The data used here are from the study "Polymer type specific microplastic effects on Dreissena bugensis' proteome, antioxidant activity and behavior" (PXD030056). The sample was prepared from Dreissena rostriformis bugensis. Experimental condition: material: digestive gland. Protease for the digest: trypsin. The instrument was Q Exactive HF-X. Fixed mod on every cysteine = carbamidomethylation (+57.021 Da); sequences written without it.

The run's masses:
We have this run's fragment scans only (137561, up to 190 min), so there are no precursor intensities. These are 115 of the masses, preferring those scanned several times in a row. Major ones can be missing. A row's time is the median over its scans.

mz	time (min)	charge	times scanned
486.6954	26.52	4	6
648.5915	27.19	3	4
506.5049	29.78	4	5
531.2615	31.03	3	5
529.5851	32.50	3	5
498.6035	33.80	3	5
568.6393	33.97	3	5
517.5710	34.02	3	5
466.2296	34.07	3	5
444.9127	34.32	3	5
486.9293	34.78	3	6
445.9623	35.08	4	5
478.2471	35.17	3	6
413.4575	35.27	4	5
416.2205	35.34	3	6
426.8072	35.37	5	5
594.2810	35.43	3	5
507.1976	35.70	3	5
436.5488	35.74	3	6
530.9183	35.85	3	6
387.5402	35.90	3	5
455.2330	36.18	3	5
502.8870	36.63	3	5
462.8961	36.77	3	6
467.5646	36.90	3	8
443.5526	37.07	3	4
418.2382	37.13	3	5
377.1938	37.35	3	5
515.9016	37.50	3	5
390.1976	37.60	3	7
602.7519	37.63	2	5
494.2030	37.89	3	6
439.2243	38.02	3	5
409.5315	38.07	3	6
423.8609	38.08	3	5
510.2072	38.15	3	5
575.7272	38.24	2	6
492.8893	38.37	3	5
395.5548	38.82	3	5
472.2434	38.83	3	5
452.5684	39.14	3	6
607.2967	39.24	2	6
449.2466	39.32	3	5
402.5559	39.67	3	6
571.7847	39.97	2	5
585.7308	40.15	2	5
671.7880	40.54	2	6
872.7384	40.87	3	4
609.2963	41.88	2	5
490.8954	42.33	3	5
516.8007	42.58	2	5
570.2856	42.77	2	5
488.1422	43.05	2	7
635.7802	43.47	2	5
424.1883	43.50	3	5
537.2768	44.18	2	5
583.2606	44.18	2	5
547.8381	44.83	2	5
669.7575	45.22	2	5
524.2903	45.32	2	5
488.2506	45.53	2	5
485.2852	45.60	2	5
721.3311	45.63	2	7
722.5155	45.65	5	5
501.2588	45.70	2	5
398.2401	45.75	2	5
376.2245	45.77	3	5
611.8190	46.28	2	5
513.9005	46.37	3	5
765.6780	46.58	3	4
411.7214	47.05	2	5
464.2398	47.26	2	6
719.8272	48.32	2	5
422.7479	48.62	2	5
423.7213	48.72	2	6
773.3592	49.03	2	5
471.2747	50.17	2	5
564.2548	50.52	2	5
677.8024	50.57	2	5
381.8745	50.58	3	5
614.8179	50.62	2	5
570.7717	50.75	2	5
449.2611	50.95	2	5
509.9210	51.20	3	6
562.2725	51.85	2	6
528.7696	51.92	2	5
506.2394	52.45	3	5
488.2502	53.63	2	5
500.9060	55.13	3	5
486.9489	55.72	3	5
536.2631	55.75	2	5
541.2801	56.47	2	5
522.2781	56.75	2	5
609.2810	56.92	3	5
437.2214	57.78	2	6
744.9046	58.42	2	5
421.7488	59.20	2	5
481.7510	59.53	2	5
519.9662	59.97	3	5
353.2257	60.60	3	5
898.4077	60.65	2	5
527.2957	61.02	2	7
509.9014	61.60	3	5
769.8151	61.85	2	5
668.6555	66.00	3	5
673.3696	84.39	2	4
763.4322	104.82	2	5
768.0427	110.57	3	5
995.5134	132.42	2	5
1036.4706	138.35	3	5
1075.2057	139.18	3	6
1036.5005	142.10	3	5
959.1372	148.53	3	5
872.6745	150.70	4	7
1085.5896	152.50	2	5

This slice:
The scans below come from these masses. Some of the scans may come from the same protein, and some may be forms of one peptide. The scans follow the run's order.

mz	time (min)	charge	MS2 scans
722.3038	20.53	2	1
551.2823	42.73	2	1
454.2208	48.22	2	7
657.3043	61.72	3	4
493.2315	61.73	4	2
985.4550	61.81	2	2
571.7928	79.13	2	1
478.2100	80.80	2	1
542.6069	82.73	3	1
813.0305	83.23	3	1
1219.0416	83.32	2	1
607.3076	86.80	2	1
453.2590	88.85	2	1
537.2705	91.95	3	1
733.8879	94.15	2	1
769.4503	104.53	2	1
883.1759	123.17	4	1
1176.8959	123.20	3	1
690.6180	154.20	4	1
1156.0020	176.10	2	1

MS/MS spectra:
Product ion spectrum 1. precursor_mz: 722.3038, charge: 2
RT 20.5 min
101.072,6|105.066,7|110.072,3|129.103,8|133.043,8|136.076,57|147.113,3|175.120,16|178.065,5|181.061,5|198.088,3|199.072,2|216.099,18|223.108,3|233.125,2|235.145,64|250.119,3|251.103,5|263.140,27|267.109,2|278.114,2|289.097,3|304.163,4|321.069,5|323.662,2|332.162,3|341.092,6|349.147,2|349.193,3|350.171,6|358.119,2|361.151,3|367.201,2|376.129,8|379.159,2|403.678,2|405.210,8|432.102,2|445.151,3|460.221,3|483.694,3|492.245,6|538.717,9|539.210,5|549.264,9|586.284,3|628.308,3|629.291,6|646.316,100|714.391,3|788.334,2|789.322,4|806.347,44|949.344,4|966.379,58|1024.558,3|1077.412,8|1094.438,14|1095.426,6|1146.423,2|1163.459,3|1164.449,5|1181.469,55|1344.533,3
Peptide candidates:
- VYSQCCPGSTER | high
Annotated peaks: y1 = 175.120, y2 = 304.163, y3 = 405.210, y4 = 492.245, y5 = 549.264, y6 = 646.316, y6++ = 323.662, y7 = 806.347, y7++ = 403.678, y8 = 966.379, y8++ = 483.694, y9 = 1094.438, y10 = 1181.469, y11 = 1344.533, b2 = 263.140, b3 = 350.171, y6-H2O = 628.308, y6-NH3 = 629.291, y7-H2O = 788.334, y7-NH3 = 789.322, y8-NH3 = 949.344, y9-NH3 = 1077.412, y9-H2O++ = 538.717, y9-NH3++ = 539.210, y10-H2O = 1163.459, y10-NH3 = 1164.449, b3-H2O = 332.162, b4-H2O = 460.221, a2 = 235.145, internal SQ-H2O = 198.088, internal SQ = 216.099, internal YS-CO = 223.108, internal YS = 251.103, internal QC = 289.097, internal CC = 321.069, internal SQC-H2O = 358.119, internal YSQ-H2O = 361.151, internal SQC = 376.129, internal YSQ = 379.159, immonium Q = 101.072, immonium C(cam) = 133.043, immonium Y = 136.076

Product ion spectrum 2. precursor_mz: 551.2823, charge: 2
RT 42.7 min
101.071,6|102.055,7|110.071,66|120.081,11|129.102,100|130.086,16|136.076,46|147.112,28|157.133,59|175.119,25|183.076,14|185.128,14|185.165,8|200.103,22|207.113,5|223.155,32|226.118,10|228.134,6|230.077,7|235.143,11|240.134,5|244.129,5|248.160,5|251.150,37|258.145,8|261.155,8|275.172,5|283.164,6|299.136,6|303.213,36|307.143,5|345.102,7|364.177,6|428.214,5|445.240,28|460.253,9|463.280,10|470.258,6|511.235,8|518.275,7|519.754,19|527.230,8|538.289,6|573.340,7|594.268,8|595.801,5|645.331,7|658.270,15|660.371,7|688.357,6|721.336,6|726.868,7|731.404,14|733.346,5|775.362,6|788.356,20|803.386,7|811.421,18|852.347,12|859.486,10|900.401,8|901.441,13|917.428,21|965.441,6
Peptide candidates:
- AINDDINAQK | high
Annotated peaks: y1 = 147.112, y2 = 275.172, y4 = 460.253, y5 = 573.340, y6 = 688.357, y7 = 803.386, y8 = 917.428, b2 = 185.128, y1-H2O = 129.102, y1-NH3 = 130.086, y2-NH3 = 258.145, y8-NH3 = 900.401, a2 = 157.133, immonium Q = 101.071
Another precursor seems to contribute: HLM(ox)EMPSNK [z=2] - b2 = 251.150, y2 = 261.155, y4 = 445.240, b4 = 527.230, b5 = 658.270, y8 = 965.441

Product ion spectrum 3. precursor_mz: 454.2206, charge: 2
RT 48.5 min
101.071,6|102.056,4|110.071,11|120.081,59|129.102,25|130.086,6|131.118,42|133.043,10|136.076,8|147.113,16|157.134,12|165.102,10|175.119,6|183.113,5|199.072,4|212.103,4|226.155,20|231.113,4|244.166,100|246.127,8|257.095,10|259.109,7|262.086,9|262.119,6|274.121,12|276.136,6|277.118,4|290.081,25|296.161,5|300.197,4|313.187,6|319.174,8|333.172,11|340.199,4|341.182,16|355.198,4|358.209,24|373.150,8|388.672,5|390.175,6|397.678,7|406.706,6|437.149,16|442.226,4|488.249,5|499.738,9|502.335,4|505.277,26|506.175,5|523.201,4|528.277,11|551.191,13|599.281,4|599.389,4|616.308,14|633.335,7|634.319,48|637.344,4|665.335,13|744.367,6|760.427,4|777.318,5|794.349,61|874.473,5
Peptide candidates:
- LCEFNPK | high
Annotated peaks: y1 = 147.113, y2 = 244.166, y3 = 358.209, y4 = 505.277, y5 = 634.319, y6 = 794.349, y6++ = 397.678, b2 = 274.121, y1-H2O = 129.102, y1-NH3 = 130.086, y2-H2O = 226.155, y3-H2O = 340.199, y3-NH3 = 341.182, y4-NH3 = 488.249, y5-H2O = 616.308, y6-NH3 = 777.318, y6-H2O++ = 388.672, a2 = 246.127, internal NP = 212.103, internal EF-H2O = 259.109, internal CE-CO = 262.086, internal FN = 262.119, internal EF = 277.118, internal CE = 290.081, internal CEF = 437.149, internal CEFN = 551.191, immonium E = 102.056, immonium F = 120.081, immonium C(cam) = 133.043
Another precursor seems to contribute: RLEEHFADTDPNKLK [z=4] - y4 = 502.335, b4 = 528.277, y5 = 599.389, b5 = 665.335

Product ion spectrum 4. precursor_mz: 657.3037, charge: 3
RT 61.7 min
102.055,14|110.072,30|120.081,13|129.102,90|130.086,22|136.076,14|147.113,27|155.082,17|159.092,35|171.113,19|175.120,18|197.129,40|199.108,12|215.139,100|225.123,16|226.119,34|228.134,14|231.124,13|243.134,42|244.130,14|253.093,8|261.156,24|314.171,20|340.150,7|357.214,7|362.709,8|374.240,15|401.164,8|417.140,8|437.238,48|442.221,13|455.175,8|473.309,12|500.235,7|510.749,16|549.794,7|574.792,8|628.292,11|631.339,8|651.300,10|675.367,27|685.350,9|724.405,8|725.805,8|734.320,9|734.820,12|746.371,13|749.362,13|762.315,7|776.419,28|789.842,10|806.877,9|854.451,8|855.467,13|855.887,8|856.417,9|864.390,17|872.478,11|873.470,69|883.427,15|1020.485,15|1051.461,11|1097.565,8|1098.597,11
Peptide candidates:
- ELDDWYKHHDEQLNK | high
Annotated peaks: y1 = 147.113, y2 = 261.156, y3 = 374.240, y5 = 631.339, y6 = 746.371, y7 = 883.427, y7++ = 442.221, y8 = 1020.485, y8++ = 510.749, y9++ = 574.792, y11++ = 749.362, y12++ = 806.877, y13++ = 864.390, b2 = 243.134, b11++ = 734.820, y1-H2O = 129.102, y1-NH3 = 130.086, y2-NH3 = 244.130, y3-NH3 = 357.214, y13-NH3++ = 855.887, b2-H2O = 225.123, b3-H2O = 340.150, b4-H2O = 455.175, b11-H2O++ = 725.805, b12-H2O++ = 789.842, a1 = 102.055, a2 = 215.139, precursor-H2O+++ = 651.300, internal LN = 228.134, internal HD = 253.093, internal DDW = 417.140, immonium H = 110.072, immonium Y = 136.076, immonium W = 159.092

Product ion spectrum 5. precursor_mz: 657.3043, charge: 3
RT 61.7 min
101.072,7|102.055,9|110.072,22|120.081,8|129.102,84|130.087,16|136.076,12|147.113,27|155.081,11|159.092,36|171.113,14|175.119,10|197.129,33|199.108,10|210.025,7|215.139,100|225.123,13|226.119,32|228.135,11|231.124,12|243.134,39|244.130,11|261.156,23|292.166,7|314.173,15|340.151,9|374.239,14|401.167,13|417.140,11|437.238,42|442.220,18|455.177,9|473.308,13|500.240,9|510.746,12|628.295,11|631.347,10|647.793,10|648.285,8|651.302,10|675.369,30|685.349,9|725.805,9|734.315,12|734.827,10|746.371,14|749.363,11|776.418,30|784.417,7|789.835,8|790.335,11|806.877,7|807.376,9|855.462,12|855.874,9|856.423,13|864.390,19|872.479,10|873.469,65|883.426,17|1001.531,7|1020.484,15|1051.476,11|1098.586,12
The same precursor as scan 4 and at about the same time. Shared peaks include scan 4's y6, y7, y7++, y8, y8++, y11++, y12++ and y13++.
Peptide candidates:
- ELDDWYKHHDEQLNK | high
Annotated peaks: y1 = 147.113, y2 = 261.156, y3 = 374.239, y5 = 631.347, y6 = 746.371, y7 = 883.426, y7++ = 442.220, y8 = 1020.484, y8++ = 510.746, y11++ = 749.363, y12++ = 806.877, y13++ = 864.390, b2 = 243.134, y1-H2O = 129.102, y1-NH3 = 130.087, y2-NH3 = 244.130, y13-NH3++ = 855.874, b2-H2O = 225.123, b3-H2O = 340.151, b4-H2O = 455.177, b11-H2O++ = 725.805, b12-H2O++ = 789.835, b12-NH3++ = 790.335, a1 = 102.055, a2 = 215.139, precursor-H2O+++ = 651.302, internal LN = 228.135, internal YK = 292.166, internal DDW = 417.140, immonium Q = 101.072, immonium H = 110.072, immonium Y = 136.076, immonium W = 159.092, y12++ 13C = 807.376

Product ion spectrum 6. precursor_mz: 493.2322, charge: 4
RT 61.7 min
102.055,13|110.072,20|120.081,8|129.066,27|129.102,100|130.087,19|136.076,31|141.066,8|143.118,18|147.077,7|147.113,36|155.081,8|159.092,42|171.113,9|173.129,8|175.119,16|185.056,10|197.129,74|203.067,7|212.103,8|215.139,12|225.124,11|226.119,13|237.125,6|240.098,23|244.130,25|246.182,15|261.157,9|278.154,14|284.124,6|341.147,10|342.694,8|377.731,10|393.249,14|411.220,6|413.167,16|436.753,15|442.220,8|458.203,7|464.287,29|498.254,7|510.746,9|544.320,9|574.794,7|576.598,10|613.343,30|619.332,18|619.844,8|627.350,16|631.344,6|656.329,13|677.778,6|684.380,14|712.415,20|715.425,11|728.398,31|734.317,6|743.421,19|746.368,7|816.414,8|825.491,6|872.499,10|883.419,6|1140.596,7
The same neutral mass as scan 5, in a different charge state and at about the same time. Shared peaks include scan 5's y1, y2, y5, y6, y7, y7++ and y8++.
Peptide candidates:
- ELDDWYKHHDEQLNK | high
Annotated peaks: y1 = 147.113, y2 = 261.157, y5 = 631.344, y6 = 746.368, y7 = 883.419, y7++ = 442.220, y8++ = 510.746, y9++ = 574.794, y10++ = 656.329, y13+++ = 576.598, y1-H2O = 129.102, y1-NH3 = 130.087, y2-NH3 = 244.130, b2-H2O = 225.124, a1 = 102.055, a2 = 215.139, immonium H = 110.072, immonium Y = 136.076, immonium W = 159.092
Another precursor seems to contribute: LKPGEEIVSTLHR [z=3] - y1 = 175.119, y5 = 613.343, y6 = 712.415, y7 = 825.491, y10 = 1140.596

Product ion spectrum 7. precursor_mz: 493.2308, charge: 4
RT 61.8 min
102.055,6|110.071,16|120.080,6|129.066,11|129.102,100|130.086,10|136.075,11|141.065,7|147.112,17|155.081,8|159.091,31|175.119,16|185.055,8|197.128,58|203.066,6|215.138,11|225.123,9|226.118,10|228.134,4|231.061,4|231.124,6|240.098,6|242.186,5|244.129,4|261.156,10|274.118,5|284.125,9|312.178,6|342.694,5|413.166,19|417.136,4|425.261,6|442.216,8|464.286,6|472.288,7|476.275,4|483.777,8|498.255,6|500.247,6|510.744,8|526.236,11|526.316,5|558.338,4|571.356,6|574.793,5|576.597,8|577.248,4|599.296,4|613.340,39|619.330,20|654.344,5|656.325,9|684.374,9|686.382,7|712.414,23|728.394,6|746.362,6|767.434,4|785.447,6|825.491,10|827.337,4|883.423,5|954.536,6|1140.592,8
Same neutral mass as scan 5, at another charge and at about the same time. Shared peaks include scan 5's y1, y2, y6, y7, y7++ and y8++.
Peptide candidates:
- ELDDWYKHHDEQLNK | high
Annotated peaks: y1 = 147.112, y2 = 261.156, y6 = 746.362, y7 = 883.423, y7++ = 442.216, y8++ = 510.744, y9++ = 574.793, y10++ = 656.325, y13+++ = 576.597, y1-H2O = 129.102, y1-NH3 = 130.086, y2-NH3 = 244.129, b2-H2O = 225.123, a1 = 102.055, a2 = 215.138, immonium H = 110.071, immonium Y = 136.075, immonium W = 159.091
Another precursor seems to contribute: LKPGEEIVSTLHR [z=3] - y1 = 175.119, b2 = 242.186, y2 = 312.178, y3 = 425.261, y5 = 613.340, b6 = 654.344, y6 = 712.414, b7 = 767.434, y7 = 825.491, y8 = 954.536, y10 = 1140.592

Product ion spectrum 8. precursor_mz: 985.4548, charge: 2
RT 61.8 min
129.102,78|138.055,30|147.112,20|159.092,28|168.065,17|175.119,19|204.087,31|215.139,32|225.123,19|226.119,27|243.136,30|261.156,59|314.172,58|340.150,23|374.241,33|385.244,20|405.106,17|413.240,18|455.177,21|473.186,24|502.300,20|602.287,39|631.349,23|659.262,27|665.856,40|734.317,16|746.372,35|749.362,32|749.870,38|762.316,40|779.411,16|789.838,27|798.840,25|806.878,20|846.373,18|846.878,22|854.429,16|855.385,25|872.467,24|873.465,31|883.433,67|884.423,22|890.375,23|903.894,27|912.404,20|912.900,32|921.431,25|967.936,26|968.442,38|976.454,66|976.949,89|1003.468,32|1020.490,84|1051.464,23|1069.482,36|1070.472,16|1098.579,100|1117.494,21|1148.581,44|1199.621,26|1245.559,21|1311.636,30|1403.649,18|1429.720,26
Same neutral mass as scan 7, in a different charge state and at about the same time. Recurring here: scan 7's y1, y2, y6 and y7.
Peptide candidates:
- ELDDWYKHHDEQLNK | high
Annotated peaks: y1 = 147.112, y2 = 261.156, y3 = 374.241, y4 = 502.300, y5 = 631.349, y6 = 746.372, y7 = 883.433, y8 = 1020.490, y9 = 1148.581, y10 = 1311.636, y11++ = 749.362, y12++ = 806.878, b2 = 243.136, b4 = 473.186, b5 = 659.262, b12++ = 798.840, b13++ = 855.385, b14++ = 912.404, y1-H2O = 129.102, y8-NH3 = 1003.468, b2-H2O = 225.123, b3-H2O = 340.150, b4-H2O = 455.177, b8-H2O = 1069.482, b8-NH3 = 1070.472, b12-H2O++ = 789.838, b13-H2O++ = 846.373, b13-NH3++ = 846.878, b14-NH3++ = 903.894, a2 = 215.139, precursor-H2O++ = 976.454, precursor-NH3++ = 976.949, immonium W = 159.092, y11++ 13C = 749.870, b14++ 13C = 912.900

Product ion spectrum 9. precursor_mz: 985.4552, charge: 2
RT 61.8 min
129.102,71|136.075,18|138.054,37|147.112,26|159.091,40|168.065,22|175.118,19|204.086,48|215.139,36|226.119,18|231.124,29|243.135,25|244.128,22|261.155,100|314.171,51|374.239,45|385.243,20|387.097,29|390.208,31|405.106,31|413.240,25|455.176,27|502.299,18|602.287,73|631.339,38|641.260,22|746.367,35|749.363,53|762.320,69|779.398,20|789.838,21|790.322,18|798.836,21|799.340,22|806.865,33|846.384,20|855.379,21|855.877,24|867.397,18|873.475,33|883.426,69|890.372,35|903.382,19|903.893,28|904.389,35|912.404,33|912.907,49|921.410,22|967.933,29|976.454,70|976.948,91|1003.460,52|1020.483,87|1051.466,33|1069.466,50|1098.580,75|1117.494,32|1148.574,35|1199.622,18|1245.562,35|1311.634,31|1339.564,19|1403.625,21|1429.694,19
Same precursor as scan 8 and at about the same time. Shared peaks include that scan's y4, y5, y6, y7, y8, y9, y10 and y11++.
Peptide candidates:
- ELDDWYKHHDEQLNK | high
Annotated peaks: y1 = 147.112, y2 = 261.155, y3 = 374.239, y4 = 502.299, y5 = 631.339, y6 = 746.367, y7 = 883.426, y8 = 1020.483, y9 = 1148.574, y10 = 1311.634, y11++ = 749.363, b2 = 243.135, b10 = 1339.564, b12++ = 798.836, b13++ = 855.379, b14++ = 912.404, y1-H2O = 129.102, y2-NH3 = 244.128, y8-NH3 = 1003.460, y13-NH3++ = 855.877, b4-H2O = 455.176, b5-H2O = 641.260, b8-H2O = 1069.466, b12-H2O++ = 789.838, b12-NH3++ = 790.322, b14-NH3++ = 903.893, a2 = 215.139, precursor-H2O++ = 976.454, precursor-NH3++ = 976.948, immonium Y = 136.075, immonium W = 159.091, b12++ 13C = 799.340, b14-NH3++ 13C = 904.389, b14++ 13C = 912.907

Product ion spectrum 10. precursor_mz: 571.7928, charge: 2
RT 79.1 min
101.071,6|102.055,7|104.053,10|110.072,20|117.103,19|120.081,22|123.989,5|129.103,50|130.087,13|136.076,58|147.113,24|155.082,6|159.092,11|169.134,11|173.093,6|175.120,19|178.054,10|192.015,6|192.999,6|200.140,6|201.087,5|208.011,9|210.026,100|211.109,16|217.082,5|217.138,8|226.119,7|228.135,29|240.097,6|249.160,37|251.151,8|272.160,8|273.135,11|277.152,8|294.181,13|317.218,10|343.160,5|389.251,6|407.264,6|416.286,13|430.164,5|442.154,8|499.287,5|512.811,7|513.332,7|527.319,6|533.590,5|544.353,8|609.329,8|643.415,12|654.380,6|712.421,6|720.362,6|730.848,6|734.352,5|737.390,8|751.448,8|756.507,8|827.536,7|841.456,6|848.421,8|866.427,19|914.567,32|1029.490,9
Peptide candidates:
- LYEQSDIFK | high
Annotated peaks: y1 = 147.113, y2 = 294.181, y3 = 407.264, y5 = 609.329, y6 = 737.390, y7 = 866.427, y8 = 1029.490, b2 = 277.152, y1-H2O = 129.103, y1-NH3 = 130.087, y6-NH3 = 720.362, y7-H2O = 848.421, a2 = 249.160, immonium Q = 101.071, immonium E = 102.055, immonium F = 120.081, immonium Y = 136.076

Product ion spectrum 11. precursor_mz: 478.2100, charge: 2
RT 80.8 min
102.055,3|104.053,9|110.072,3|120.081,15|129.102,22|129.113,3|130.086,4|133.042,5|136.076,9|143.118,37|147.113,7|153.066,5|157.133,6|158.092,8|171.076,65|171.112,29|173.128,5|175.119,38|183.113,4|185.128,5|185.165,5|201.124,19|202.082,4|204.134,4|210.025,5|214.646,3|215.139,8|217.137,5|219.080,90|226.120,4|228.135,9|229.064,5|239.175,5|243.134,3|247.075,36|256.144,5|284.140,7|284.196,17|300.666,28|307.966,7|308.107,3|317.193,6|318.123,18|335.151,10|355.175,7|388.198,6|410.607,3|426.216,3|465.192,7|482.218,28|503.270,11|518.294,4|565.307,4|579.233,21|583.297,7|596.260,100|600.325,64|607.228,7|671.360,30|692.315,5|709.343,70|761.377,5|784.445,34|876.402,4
Peptide candidates:
- DMINFCR | fairly high
Annotated peaks: y1 = 175.119, y2 = 335.151, y3 = 482.218, y4 = 596.260, y5 = 709.343, y5++ = 355.175, b2 = 247.075, y1-NH3 = 158.092, y2-NH3 = 318.123, y3-NH3 = 465.192, y4-NH3 = 579.233, y5-NH3 = 692.315, b2-H2O = 229.064, a2 = 219.080, internal IN = 228.135, internal FC = 308.107, immonium M = 104.053, immonium F = 120.081, immonium R = 129.113, immonium C(cam) = 133.042

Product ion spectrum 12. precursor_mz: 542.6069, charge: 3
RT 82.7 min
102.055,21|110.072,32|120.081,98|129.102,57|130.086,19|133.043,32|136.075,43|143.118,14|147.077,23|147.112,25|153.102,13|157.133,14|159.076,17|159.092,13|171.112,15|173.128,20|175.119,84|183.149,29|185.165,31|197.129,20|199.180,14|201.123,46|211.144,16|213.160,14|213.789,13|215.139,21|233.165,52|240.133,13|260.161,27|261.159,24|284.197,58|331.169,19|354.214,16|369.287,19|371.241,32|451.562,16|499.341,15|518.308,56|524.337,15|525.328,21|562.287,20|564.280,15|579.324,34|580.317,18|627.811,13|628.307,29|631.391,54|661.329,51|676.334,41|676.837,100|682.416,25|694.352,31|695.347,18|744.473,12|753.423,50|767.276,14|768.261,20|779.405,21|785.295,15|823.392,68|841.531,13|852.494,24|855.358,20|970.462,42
Peptide candidates:
- QHQM(ox)EDPLIFPVR | high
Annotated peaks: y1 = 175.119, y3 = 371.241, y4 = 518.308, y5 = 631.391, y6 = 744.473, y7 = 841.531, b6 = 785.295, y3-NH3 = 354.214, b6-H2O = 767.276, b6-NH3 = 768.261, immonium E = 102.055, immonium H = 110.072, immonium F = 120.081

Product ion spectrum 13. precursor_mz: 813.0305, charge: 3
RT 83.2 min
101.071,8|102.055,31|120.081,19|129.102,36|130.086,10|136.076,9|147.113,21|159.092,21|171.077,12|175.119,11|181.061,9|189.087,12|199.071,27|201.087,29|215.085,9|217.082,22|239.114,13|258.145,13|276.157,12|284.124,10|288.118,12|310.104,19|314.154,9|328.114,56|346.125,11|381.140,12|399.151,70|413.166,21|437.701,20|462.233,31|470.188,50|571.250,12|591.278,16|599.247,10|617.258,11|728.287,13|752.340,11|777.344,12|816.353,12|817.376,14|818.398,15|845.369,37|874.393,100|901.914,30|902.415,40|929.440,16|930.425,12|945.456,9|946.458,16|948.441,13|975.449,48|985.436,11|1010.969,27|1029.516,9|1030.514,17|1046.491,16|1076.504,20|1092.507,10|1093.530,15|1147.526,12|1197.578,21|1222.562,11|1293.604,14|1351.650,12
Peptide candidates:
- ESEAAFIADRDETQPGEEWEK | high
Annotated peaks: y1 = 147.113, y2 = 276.157, y3 = 462.233, y4 = 591.278, y6 = 777.344, y7 = 874.393, y7++ = 437.701, y12++ = 752.340, y14++ = 845.369, y15++ = 901.914, y16++ = 975.449, y17++ = 1010.969, y18++ = 1046.491, b2 = 217.082, b3 = 346.125, y1-H2O = 129.102, y1-NH3 = 130.086, y2-H2O = 258.145, y8-NH3 = 985.436, b2-H2O = 199.071, b3-H2O = 328.114, b4-H2O = 399.151, b5-H2O = 470.188, b6-H2O = 617.258, a1 = 102.055, a2 = 189.087, internal EA = 201.087, internal PGE = 284.124, internal SEA = 288.118, internal PGEE = 413.166, internal PGEEW = 599.247, internal PGEEWE = 728.287, immonium Q = 101.071, immonium F = 120.081, immonium W = 159.092, y15++ 13C = 902.415

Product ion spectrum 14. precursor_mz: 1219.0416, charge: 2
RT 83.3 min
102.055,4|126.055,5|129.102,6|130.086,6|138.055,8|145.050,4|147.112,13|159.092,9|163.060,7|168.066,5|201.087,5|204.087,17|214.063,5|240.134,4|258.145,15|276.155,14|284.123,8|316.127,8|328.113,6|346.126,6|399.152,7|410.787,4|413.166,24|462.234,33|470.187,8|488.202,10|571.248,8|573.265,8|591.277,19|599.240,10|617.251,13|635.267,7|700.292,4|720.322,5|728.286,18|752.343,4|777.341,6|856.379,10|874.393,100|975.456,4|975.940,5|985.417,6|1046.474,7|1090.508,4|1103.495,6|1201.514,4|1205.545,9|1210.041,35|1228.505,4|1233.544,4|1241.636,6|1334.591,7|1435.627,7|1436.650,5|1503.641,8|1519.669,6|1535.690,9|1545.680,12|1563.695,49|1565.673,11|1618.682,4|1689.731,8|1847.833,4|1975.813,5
Same neutral mass as scan 13, at another charge and at about the same time. The peaks in common include scan 13's y2, y3, y4, y6, y7, y12++, y16++ and y18++.
Peptide candidates:
- ESEAAFIADRDETQPGEEWEK | high
Annotated peaks: y1 = 147.112, y2 = 276.155, y3 = 462.234, y4 = 591.277, y5 = 720.322, y6 = 777.341, y7 = 874.393, y9 = 1103.495, y12 = 1503.641, y12++ = 752.343, y13 = 1618.682, y14 = 1689.731, y16++ = 975.456, y18++ = 1046.474, b3 = 346.126, b5 = 488.202, b6 = 635.267, b10 = 1090.508, b11 = 1205.545, b12 = 1334.591, b13 = 1435.627, b14 = 1563.695, b18 = 1975.813, y1-H2O = 129.102, y1-NH3 = 130.086, y2-H2O = 258.145, y4-H2O = 573.265, y7-H2O = 856.379, y8-NH3 = 985.417, b3-H2O = 328.113, b4-H2O = 399.152, b5-H2O = 470.187, b6-H2O = 617.251, b14-H2O = 1545.680, a1 = 102.055, a14 = 1535.690, precursor-H2O++ = 1210.041, internal EA = 201.087, internal PGE = 284.123, internal EW = 316.127, internal PGEE = 413.166, internal PGEEWE = 728.286, immonium W = 159.092

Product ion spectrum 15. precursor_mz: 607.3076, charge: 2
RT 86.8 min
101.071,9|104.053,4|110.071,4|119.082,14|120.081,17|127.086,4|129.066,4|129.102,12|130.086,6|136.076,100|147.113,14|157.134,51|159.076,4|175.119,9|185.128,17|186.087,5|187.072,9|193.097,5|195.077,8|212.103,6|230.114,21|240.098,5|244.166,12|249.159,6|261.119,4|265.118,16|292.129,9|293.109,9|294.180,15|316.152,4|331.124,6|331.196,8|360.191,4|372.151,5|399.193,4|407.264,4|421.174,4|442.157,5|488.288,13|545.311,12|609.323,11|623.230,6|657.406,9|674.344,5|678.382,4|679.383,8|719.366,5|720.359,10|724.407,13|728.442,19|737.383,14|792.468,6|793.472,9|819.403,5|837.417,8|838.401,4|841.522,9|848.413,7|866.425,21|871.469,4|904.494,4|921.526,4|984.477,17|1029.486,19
Relative to scan 10, this peptide measures about 71.03 Da heavier. Shared peaks include scan 10's y1, y2, y3, y5, y6, y7 and y8.
Peptide candidates:
- ALYEQSDIFK | high
Annotated peaks: y1 = 147.113, y2 = 294.180, y3 = 407.264, y5 = 609.323, y6 = 737.383, y7 = 866.425, y8 = 1029.486, b2 = 185.128, y1-H2O = 129.102, y1-NH3 = 130.086, y6-H2O = 719.366, y6-NH3 = 720.359, y6-H2O++ = 360.191, y7-H2O = 848.413, a2 = 157.134, internal SDI = 316.152, internal QSD = 331.124, internal YEQ = 421.174, immonium Q = 101.071, immonium F = 120.081, immonium Y = 136.076
Another precursor seems to contribute: TQFYEGPPFK [z=2] - b2 = 230.114, y4 = 488.288, y5 = 545.311, y7 = 837.417, y8 = 984.477

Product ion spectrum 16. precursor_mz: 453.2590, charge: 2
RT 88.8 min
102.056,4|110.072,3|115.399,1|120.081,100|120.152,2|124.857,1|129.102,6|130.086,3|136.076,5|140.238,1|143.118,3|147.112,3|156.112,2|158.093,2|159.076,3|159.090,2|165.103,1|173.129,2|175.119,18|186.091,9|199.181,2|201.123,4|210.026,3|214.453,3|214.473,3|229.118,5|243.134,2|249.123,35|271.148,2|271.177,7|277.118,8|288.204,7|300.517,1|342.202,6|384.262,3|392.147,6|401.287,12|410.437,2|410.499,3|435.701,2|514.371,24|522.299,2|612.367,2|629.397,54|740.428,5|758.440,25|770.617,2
Peptide candidates:
- FEDILIR | high
Annotated peaks: y1 = 175.119, y2 = 288.204, y3 = 401.287, y4 = 514.371, y5 = 629.397, y6 = 758.440, b2 = 277.118, b3 = 392.147, y1-NH3 = 158.093, y2-NH3 = 271.177, y3-NH3 = 384.262, y5-NH3 = 612.367, y6-H2O = 740.428, a2 = 249.123, internal DI-CO = 201.123, internal DI = 229.118, internal DIL = 342.202, immonium E = 102.056, immonium F = 120.081

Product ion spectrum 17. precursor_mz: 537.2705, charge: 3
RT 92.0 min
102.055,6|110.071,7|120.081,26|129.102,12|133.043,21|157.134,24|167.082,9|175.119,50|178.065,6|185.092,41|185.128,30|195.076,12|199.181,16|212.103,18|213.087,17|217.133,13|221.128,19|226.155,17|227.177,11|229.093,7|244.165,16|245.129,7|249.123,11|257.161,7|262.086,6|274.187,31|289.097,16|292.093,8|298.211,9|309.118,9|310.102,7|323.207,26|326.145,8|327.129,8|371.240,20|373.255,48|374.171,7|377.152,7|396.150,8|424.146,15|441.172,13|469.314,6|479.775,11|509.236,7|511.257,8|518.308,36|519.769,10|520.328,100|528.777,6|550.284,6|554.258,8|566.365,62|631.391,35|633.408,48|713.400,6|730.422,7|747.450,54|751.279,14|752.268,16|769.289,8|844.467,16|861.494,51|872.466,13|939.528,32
Against scan 12, the neutral mass is about 16.01 Da lighter. Shared peaks include that scan's y1, y3, y4 and y5. Moved by the same mass: scan 12's b6 to 769.289.
Peptide candidates:
- QHQMEDPLIFPVR | fairly high
Annotated peaks: y1 = 175.119, y2 = 274.187, y3 = 371.240, y4 = 518.308, y5 = 631.391, b6 = 769.289, y2-NH3 = 257.161, y8-NH3 = 939.528, b3-NH3 = 377.152, b6-H2O = 751.279, b6-NH3 = 752.268, immonium E = 102.055, immonium H = 110.071, immonium F = 120.081

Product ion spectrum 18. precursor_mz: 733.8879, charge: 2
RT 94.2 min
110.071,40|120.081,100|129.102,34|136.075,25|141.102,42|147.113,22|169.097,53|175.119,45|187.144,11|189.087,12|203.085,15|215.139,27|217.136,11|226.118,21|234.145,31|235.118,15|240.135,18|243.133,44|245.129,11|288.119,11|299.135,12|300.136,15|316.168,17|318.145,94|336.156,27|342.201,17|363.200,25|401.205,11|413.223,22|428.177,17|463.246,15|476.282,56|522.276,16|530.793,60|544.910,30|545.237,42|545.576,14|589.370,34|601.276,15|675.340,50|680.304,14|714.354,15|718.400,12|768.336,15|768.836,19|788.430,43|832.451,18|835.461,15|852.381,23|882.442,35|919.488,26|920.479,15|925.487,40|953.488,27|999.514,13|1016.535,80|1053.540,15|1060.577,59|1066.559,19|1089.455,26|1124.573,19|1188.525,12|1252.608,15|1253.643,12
Peptide candidates:
- STFAPQNNFLISK | high
Annotated peaks: y1 = 147.113, y2 = 234.145, y7 = 835.461, y9 = 1060.577, y9++ = 530.793, b2 = 189.087, b3 = 336.156, y1-H2O = 129.102, y5-H2O = 589.370, y9-NH3++ = 522.276, b3-H2O = 318.145, internal FAP = 316.168, internal PQNNF = 601.276, internal PQNNFL = 714.354, immonium F = 120.081

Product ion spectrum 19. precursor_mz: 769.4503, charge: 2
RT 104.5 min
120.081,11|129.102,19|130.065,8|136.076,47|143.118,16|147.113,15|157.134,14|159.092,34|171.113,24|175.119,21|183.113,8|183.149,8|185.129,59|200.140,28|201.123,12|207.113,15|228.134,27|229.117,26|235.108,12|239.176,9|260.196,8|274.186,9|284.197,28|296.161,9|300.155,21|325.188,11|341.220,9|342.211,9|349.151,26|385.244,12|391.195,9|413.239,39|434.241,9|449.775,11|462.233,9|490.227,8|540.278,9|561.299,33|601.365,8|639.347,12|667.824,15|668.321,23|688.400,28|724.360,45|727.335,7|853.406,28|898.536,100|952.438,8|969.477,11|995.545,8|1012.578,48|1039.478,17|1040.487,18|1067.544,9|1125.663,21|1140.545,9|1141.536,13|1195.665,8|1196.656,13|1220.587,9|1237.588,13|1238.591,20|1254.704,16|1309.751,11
Peptide candidates:
- IAVEINPISNQVLK | high
Annotated peaks: y1 = 147.113, y2 = 260.196, y5 = 601.365, y6 = 688.400, y8 = 898.536, y8++ = 449.775, y9 = 1012.578, y10 = 1125.663, y11 = 1254.704, b2 = 185.129, b3 = 284.197, b4 = 413.239, y1-H2O = 129.102, y9-NH3 = 995.545, a2 = 157.134, a4 = 385.244, internal AVE = 300.155, internal INP = 325.188, internal QVL = 341.220, internal PISNQ = 540.278, internal PISNQV = 639.347

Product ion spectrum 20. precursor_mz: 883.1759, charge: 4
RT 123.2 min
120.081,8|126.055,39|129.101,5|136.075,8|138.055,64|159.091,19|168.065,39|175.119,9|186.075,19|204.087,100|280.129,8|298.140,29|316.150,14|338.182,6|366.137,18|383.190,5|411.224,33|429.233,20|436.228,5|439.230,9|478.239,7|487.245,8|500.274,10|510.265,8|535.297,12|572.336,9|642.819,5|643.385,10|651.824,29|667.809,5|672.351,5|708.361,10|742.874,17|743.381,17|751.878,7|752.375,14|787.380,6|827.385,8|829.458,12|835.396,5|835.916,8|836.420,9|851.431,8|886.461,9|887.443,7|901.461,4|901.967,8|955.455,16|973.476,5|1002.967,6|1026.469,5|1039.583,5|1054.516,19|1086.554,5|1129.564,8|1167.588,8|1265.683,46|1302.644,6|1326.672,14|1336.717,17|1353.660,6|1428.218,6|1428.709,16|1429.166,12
Peptide candidates:
- GGALHVHDVSITDLSWLVQNATYR carrying about 876 Da of N-glycan of unsettled composition, taking the precursor as the M+1 isotope peak | fairly high
Annotated peaks: y1 = 175.119, y2 = 338.182, y3 = 439.230, y4 = 510.265, y6 = 752.375, y7 = 851.431, b5 = 436.228, b6 = 535.297, b7 = 672.351, b8 = 787.380, b9 = 886.461, b10 = 973.476, b10++ = 487.245, b11 = 1086.554, b13 = 1302.644, b13++ = 651.824, b14++ = 708.361, b15++ = 751.878, b17++ = 901.461, b10-H2O++ = 478.239, b13-H2O++ = 642.819, b15-H2O++ = 742.874, b16-H2O++ = 835.916, oxonium HexNAc fragment = 138.055, oxonium HexNAc-2H2O = 168.065, oxonium HexNAc-H2O = 186.075, oxonium HexNAc = 204.087, oxonium HexHexNAc = 366.137, Y0++ = 1326.672, Y1++ = 1428.218, internal DLS-H2O = 298.140, internal DLS = 316.150, immonium Y = 136.075, immonium W = 159.091, b15-H2O++ 13C = 743.381, b16-H2O++ 13C = 836.420, b17++ 13C = 901.967, Y1++ 13C = 1428.709

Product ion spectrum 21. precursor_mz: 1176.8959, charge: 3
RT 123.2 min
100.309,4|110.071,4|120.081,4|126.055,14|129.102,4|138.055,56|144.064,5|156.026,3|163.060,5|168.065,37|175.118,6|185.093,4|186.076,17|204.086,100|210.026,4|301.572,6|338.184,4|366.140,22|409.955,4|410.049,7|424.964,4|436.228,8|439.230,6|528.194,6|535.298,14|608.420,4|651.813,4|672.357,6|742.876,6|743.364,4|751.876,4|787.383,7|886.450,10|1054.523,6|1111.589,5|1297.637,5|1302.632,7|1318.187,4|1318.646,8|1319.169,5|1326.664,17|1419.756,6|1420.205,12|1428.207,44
Peptide candidates:
- GGALHVHDVSITDLSWLVQNATYR, glycosylated (about 876 Da of glycan, composition uncertain) | fairly high
Annotated peaks: y1 = 175.118, y2 = 338.184, y3 = 439.230, b5 = 436.228, b6 = 535.298, b7 = 672.357, b8 = 787.383, b9 = 886.450, b13 = 1302.632, b15++ = 751.876, b15-H2O++ = 742.876, oxonium HexNAc fragment = 138.055, oxonium HexNAc fragment = 144.064, oxonium HexNAc-2H2O = 168.065, oxonium HexNAc-H2O = 186.076, oxonium HexNAc = 204.086, oxonium HexHexNAc = 366.140, oxonium Hex2HexNAc = 528.194, Y0++ = 1326.664, Y1++ = 1428.207, immonium H = 110.071

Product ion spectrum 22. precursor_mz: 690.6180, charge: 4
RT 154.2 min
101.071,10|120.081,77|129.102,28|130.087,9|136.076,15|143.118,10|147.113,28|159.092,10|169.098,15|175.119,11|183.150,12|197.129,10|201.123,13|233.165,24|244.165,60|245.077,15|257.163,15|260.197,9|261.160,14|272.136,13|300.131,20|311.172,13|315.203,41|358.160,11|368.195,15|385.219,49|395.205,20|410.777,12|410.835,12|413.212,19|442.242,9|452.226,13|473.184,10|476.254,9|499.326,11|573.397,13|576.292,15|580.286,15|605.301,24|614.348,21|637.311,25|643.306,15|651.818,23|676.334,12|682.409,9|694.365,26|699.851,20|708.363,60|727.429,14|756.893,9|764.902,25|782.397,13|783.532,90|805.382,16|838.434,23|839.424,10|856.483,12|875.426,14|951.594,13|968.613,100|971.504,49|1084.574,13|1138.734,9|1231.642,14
Peptide candidates:
- KAFEEAEKNSPAIIFIDELDAIAPK | high
Annotated peaks: y1 = 147.113, y2 = 244.165, y3 = 315.203, y5 = 499.326, y6 = 614.348, y7 = 727.429, y8 = 856.483, y9 = 971.504, y10 = 1084.574, y11 = 1231.642, b4 = 476.254, b5 = 605.301, b6 = 676.334, b7 = 805.382, b12++ = 651.818, b13++ = 708.363, b14++ = 764.902, b15++ = 838.434, b23+++ = 839.424, y1-H2O = 129.102, y1-NH3 = 130.087, b12-NH3++ = 643.306, b13-NH3++ = 699.851, internal PA = 169.098, internal IF-CO = 233.165, internal DE = 245.077, internal IF = 261.160, internal IDE = 358.160, internal DELD = 473.184, immonium F = 120.081

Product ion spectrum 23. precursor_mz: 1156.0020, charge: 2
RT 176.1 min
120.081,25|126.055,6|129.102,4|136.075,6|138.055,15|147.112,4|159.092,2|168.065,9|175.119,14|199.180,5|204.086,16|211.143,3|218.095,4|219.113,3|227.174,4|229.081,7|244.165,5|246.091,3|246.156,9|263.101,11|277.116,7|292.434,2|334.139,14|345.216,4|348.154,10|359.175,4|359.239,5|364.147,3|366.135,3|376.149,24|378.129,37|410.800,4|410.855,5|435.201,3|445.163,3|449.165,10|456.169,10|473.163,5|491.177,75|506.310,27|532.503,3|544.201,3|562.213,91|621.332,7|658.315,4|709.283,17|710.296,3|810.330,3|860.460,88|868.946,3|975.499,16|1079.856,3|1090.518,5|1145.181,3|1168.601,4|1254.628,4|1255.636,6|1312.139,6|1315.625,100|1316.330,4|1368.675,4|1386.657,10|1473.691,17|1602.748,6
Peptide candidates:
- (ac)-ADFDAFESAPQDDPAADFLAR | fairly high
Annotated peaks: y1 = 175.119, y2 = 246.156, y3 = 359.239, y4 = 506.310, y5 = 621.332, y8 = 860.460, y10 = 1090.518, y12 = 1315.625, y12++ = 658.315, y13 = 1386.657, y14 = 1473.691, y15 = 1602.748, b2 = 229.081, b3 = 376.149, b4 = 491.177, b5 = 562.213, b6 = 709.283, b4-H2O = 473.163, b5-H2O = 544.201, a3 = 348.154, internal AF = 219.113, internal DF = 263.101, internal FE = 277.116, internal FDA = 334.139, internal FES = 364.147, internal DFD = 378.129, internal DFDA = 449.165, internal PQDD = 456.169, immonium F = 120.081

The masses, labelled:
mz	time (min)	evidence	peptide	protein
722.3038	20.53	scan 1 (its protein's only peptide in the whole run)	VYSQCCPGSTER	K Homology domain-containing protein (A0A9D4QU55) (rests on one peptide)
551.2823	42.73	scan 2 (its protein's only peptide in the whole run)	AINDDINAQK	Protein kinase domain-containing protein (A0A9D4LU83) (rests on one peptide)
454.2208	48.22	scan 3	LCEFNPK	Clathrin light chain (A0A9D4NMH8)
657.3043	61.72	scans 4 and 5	ELDDWYKHHDEQLNK	Clathrin light chain (A0A9D4NMH8)
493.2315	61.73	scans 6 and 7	ELDDWYKHHDEQLNK	Clathrin light chain (A0A9D4NMH8)
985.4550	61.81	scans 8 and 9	ELDDWYKHHDEQLNK	Clathrin light chain (A0A9D4NMH8)
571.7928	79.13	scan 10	LYEQSDIFK	adenosine deaminase (A0A9D4S2R8)
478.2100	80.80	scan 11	DMINFCR	G protein gamma domain-containing protein (A0A9D4M0K5)
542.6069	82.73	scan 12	QHQM(ox)EDPLIFPVR	G protein gamma domain-containing protein (A0A9D4M0K5)
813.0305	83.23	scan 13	ESEAAFIADRDETQPGEEWEK	Clathrin light chain (A0A9D4NMH8)
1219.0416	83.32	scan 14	ESEAAFIADRDETQPGEEWEK	Clathrin light chain (A0A9D4NMH8)
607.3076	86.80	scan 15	ALYEQSDIFK	adenosine deaminase (A0A9D4S2R8)
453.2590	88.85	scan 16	FEDILIR	adenosine deaminase (A0A9D4S2R8)
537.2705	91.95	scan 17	QHQMEDPLIFPVR	G protein gamma domain-containing protein (A0A9D4M0K5)
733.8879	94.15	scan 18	STFAPQNNFLISK	adenosine deaminase (A0A9D4S2R8)
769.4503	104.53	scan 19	IAVEINPISNQVLK	adenosine deaminase (A0A9D4S2R8)
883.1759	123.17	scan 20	GGALHVHDVSITDLSWLVQNATYR with an N-glycan of about 876 Da, composition not settled, taking the precursor as the M+1 isotope peak	adenosine deaminase (A0A9D4S2R8)
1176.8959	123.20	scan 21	GGALHVHDVSITDLSWLVQNATYR, glycosylated (about 876 Da of glycan, composition uncertain)	adenosine deaminase (A0A9D4S2R8)
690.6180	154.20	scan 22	KAFEEAEKNSPAIIFIDELDAIAPK	ATPase AAA-type core domain-containing protein (A0A9D4BJE8)
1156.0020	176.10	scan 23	(ac)-ADFDAFESAPQDDPAADFLAR	Clathrin light chain (A0A9D4NMH8)

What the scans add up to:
- Scans 3, 4, 5, 6, 7, 8, 9, 13, 14 and 23: 4 peptides of Clathrin light chain (DPMN_021210, A0A9D4NMH8, Dreissena polymorpha). These scans cover residues 2-22, 142-156, 166-186 and 190-196 of its 221 residues.
- Scans 10, 15, 16, 18, 19, 20 and 21: 6 peptides of adenosine deaminase (DPMN_014480, A0A9D4S2R8, Dreissena polymorpha). These scans cover residues 107-129, 137-160, 231-237 and 429-442 of its 539 residues.
- Scans 11, 12 and 17: 2 peptides of G protein gamma domain-containing protein (DPMN_030537, A0A9D4M0K5, Dreissena polymorpha). These scans cover residues 37-56 of its 69 residues.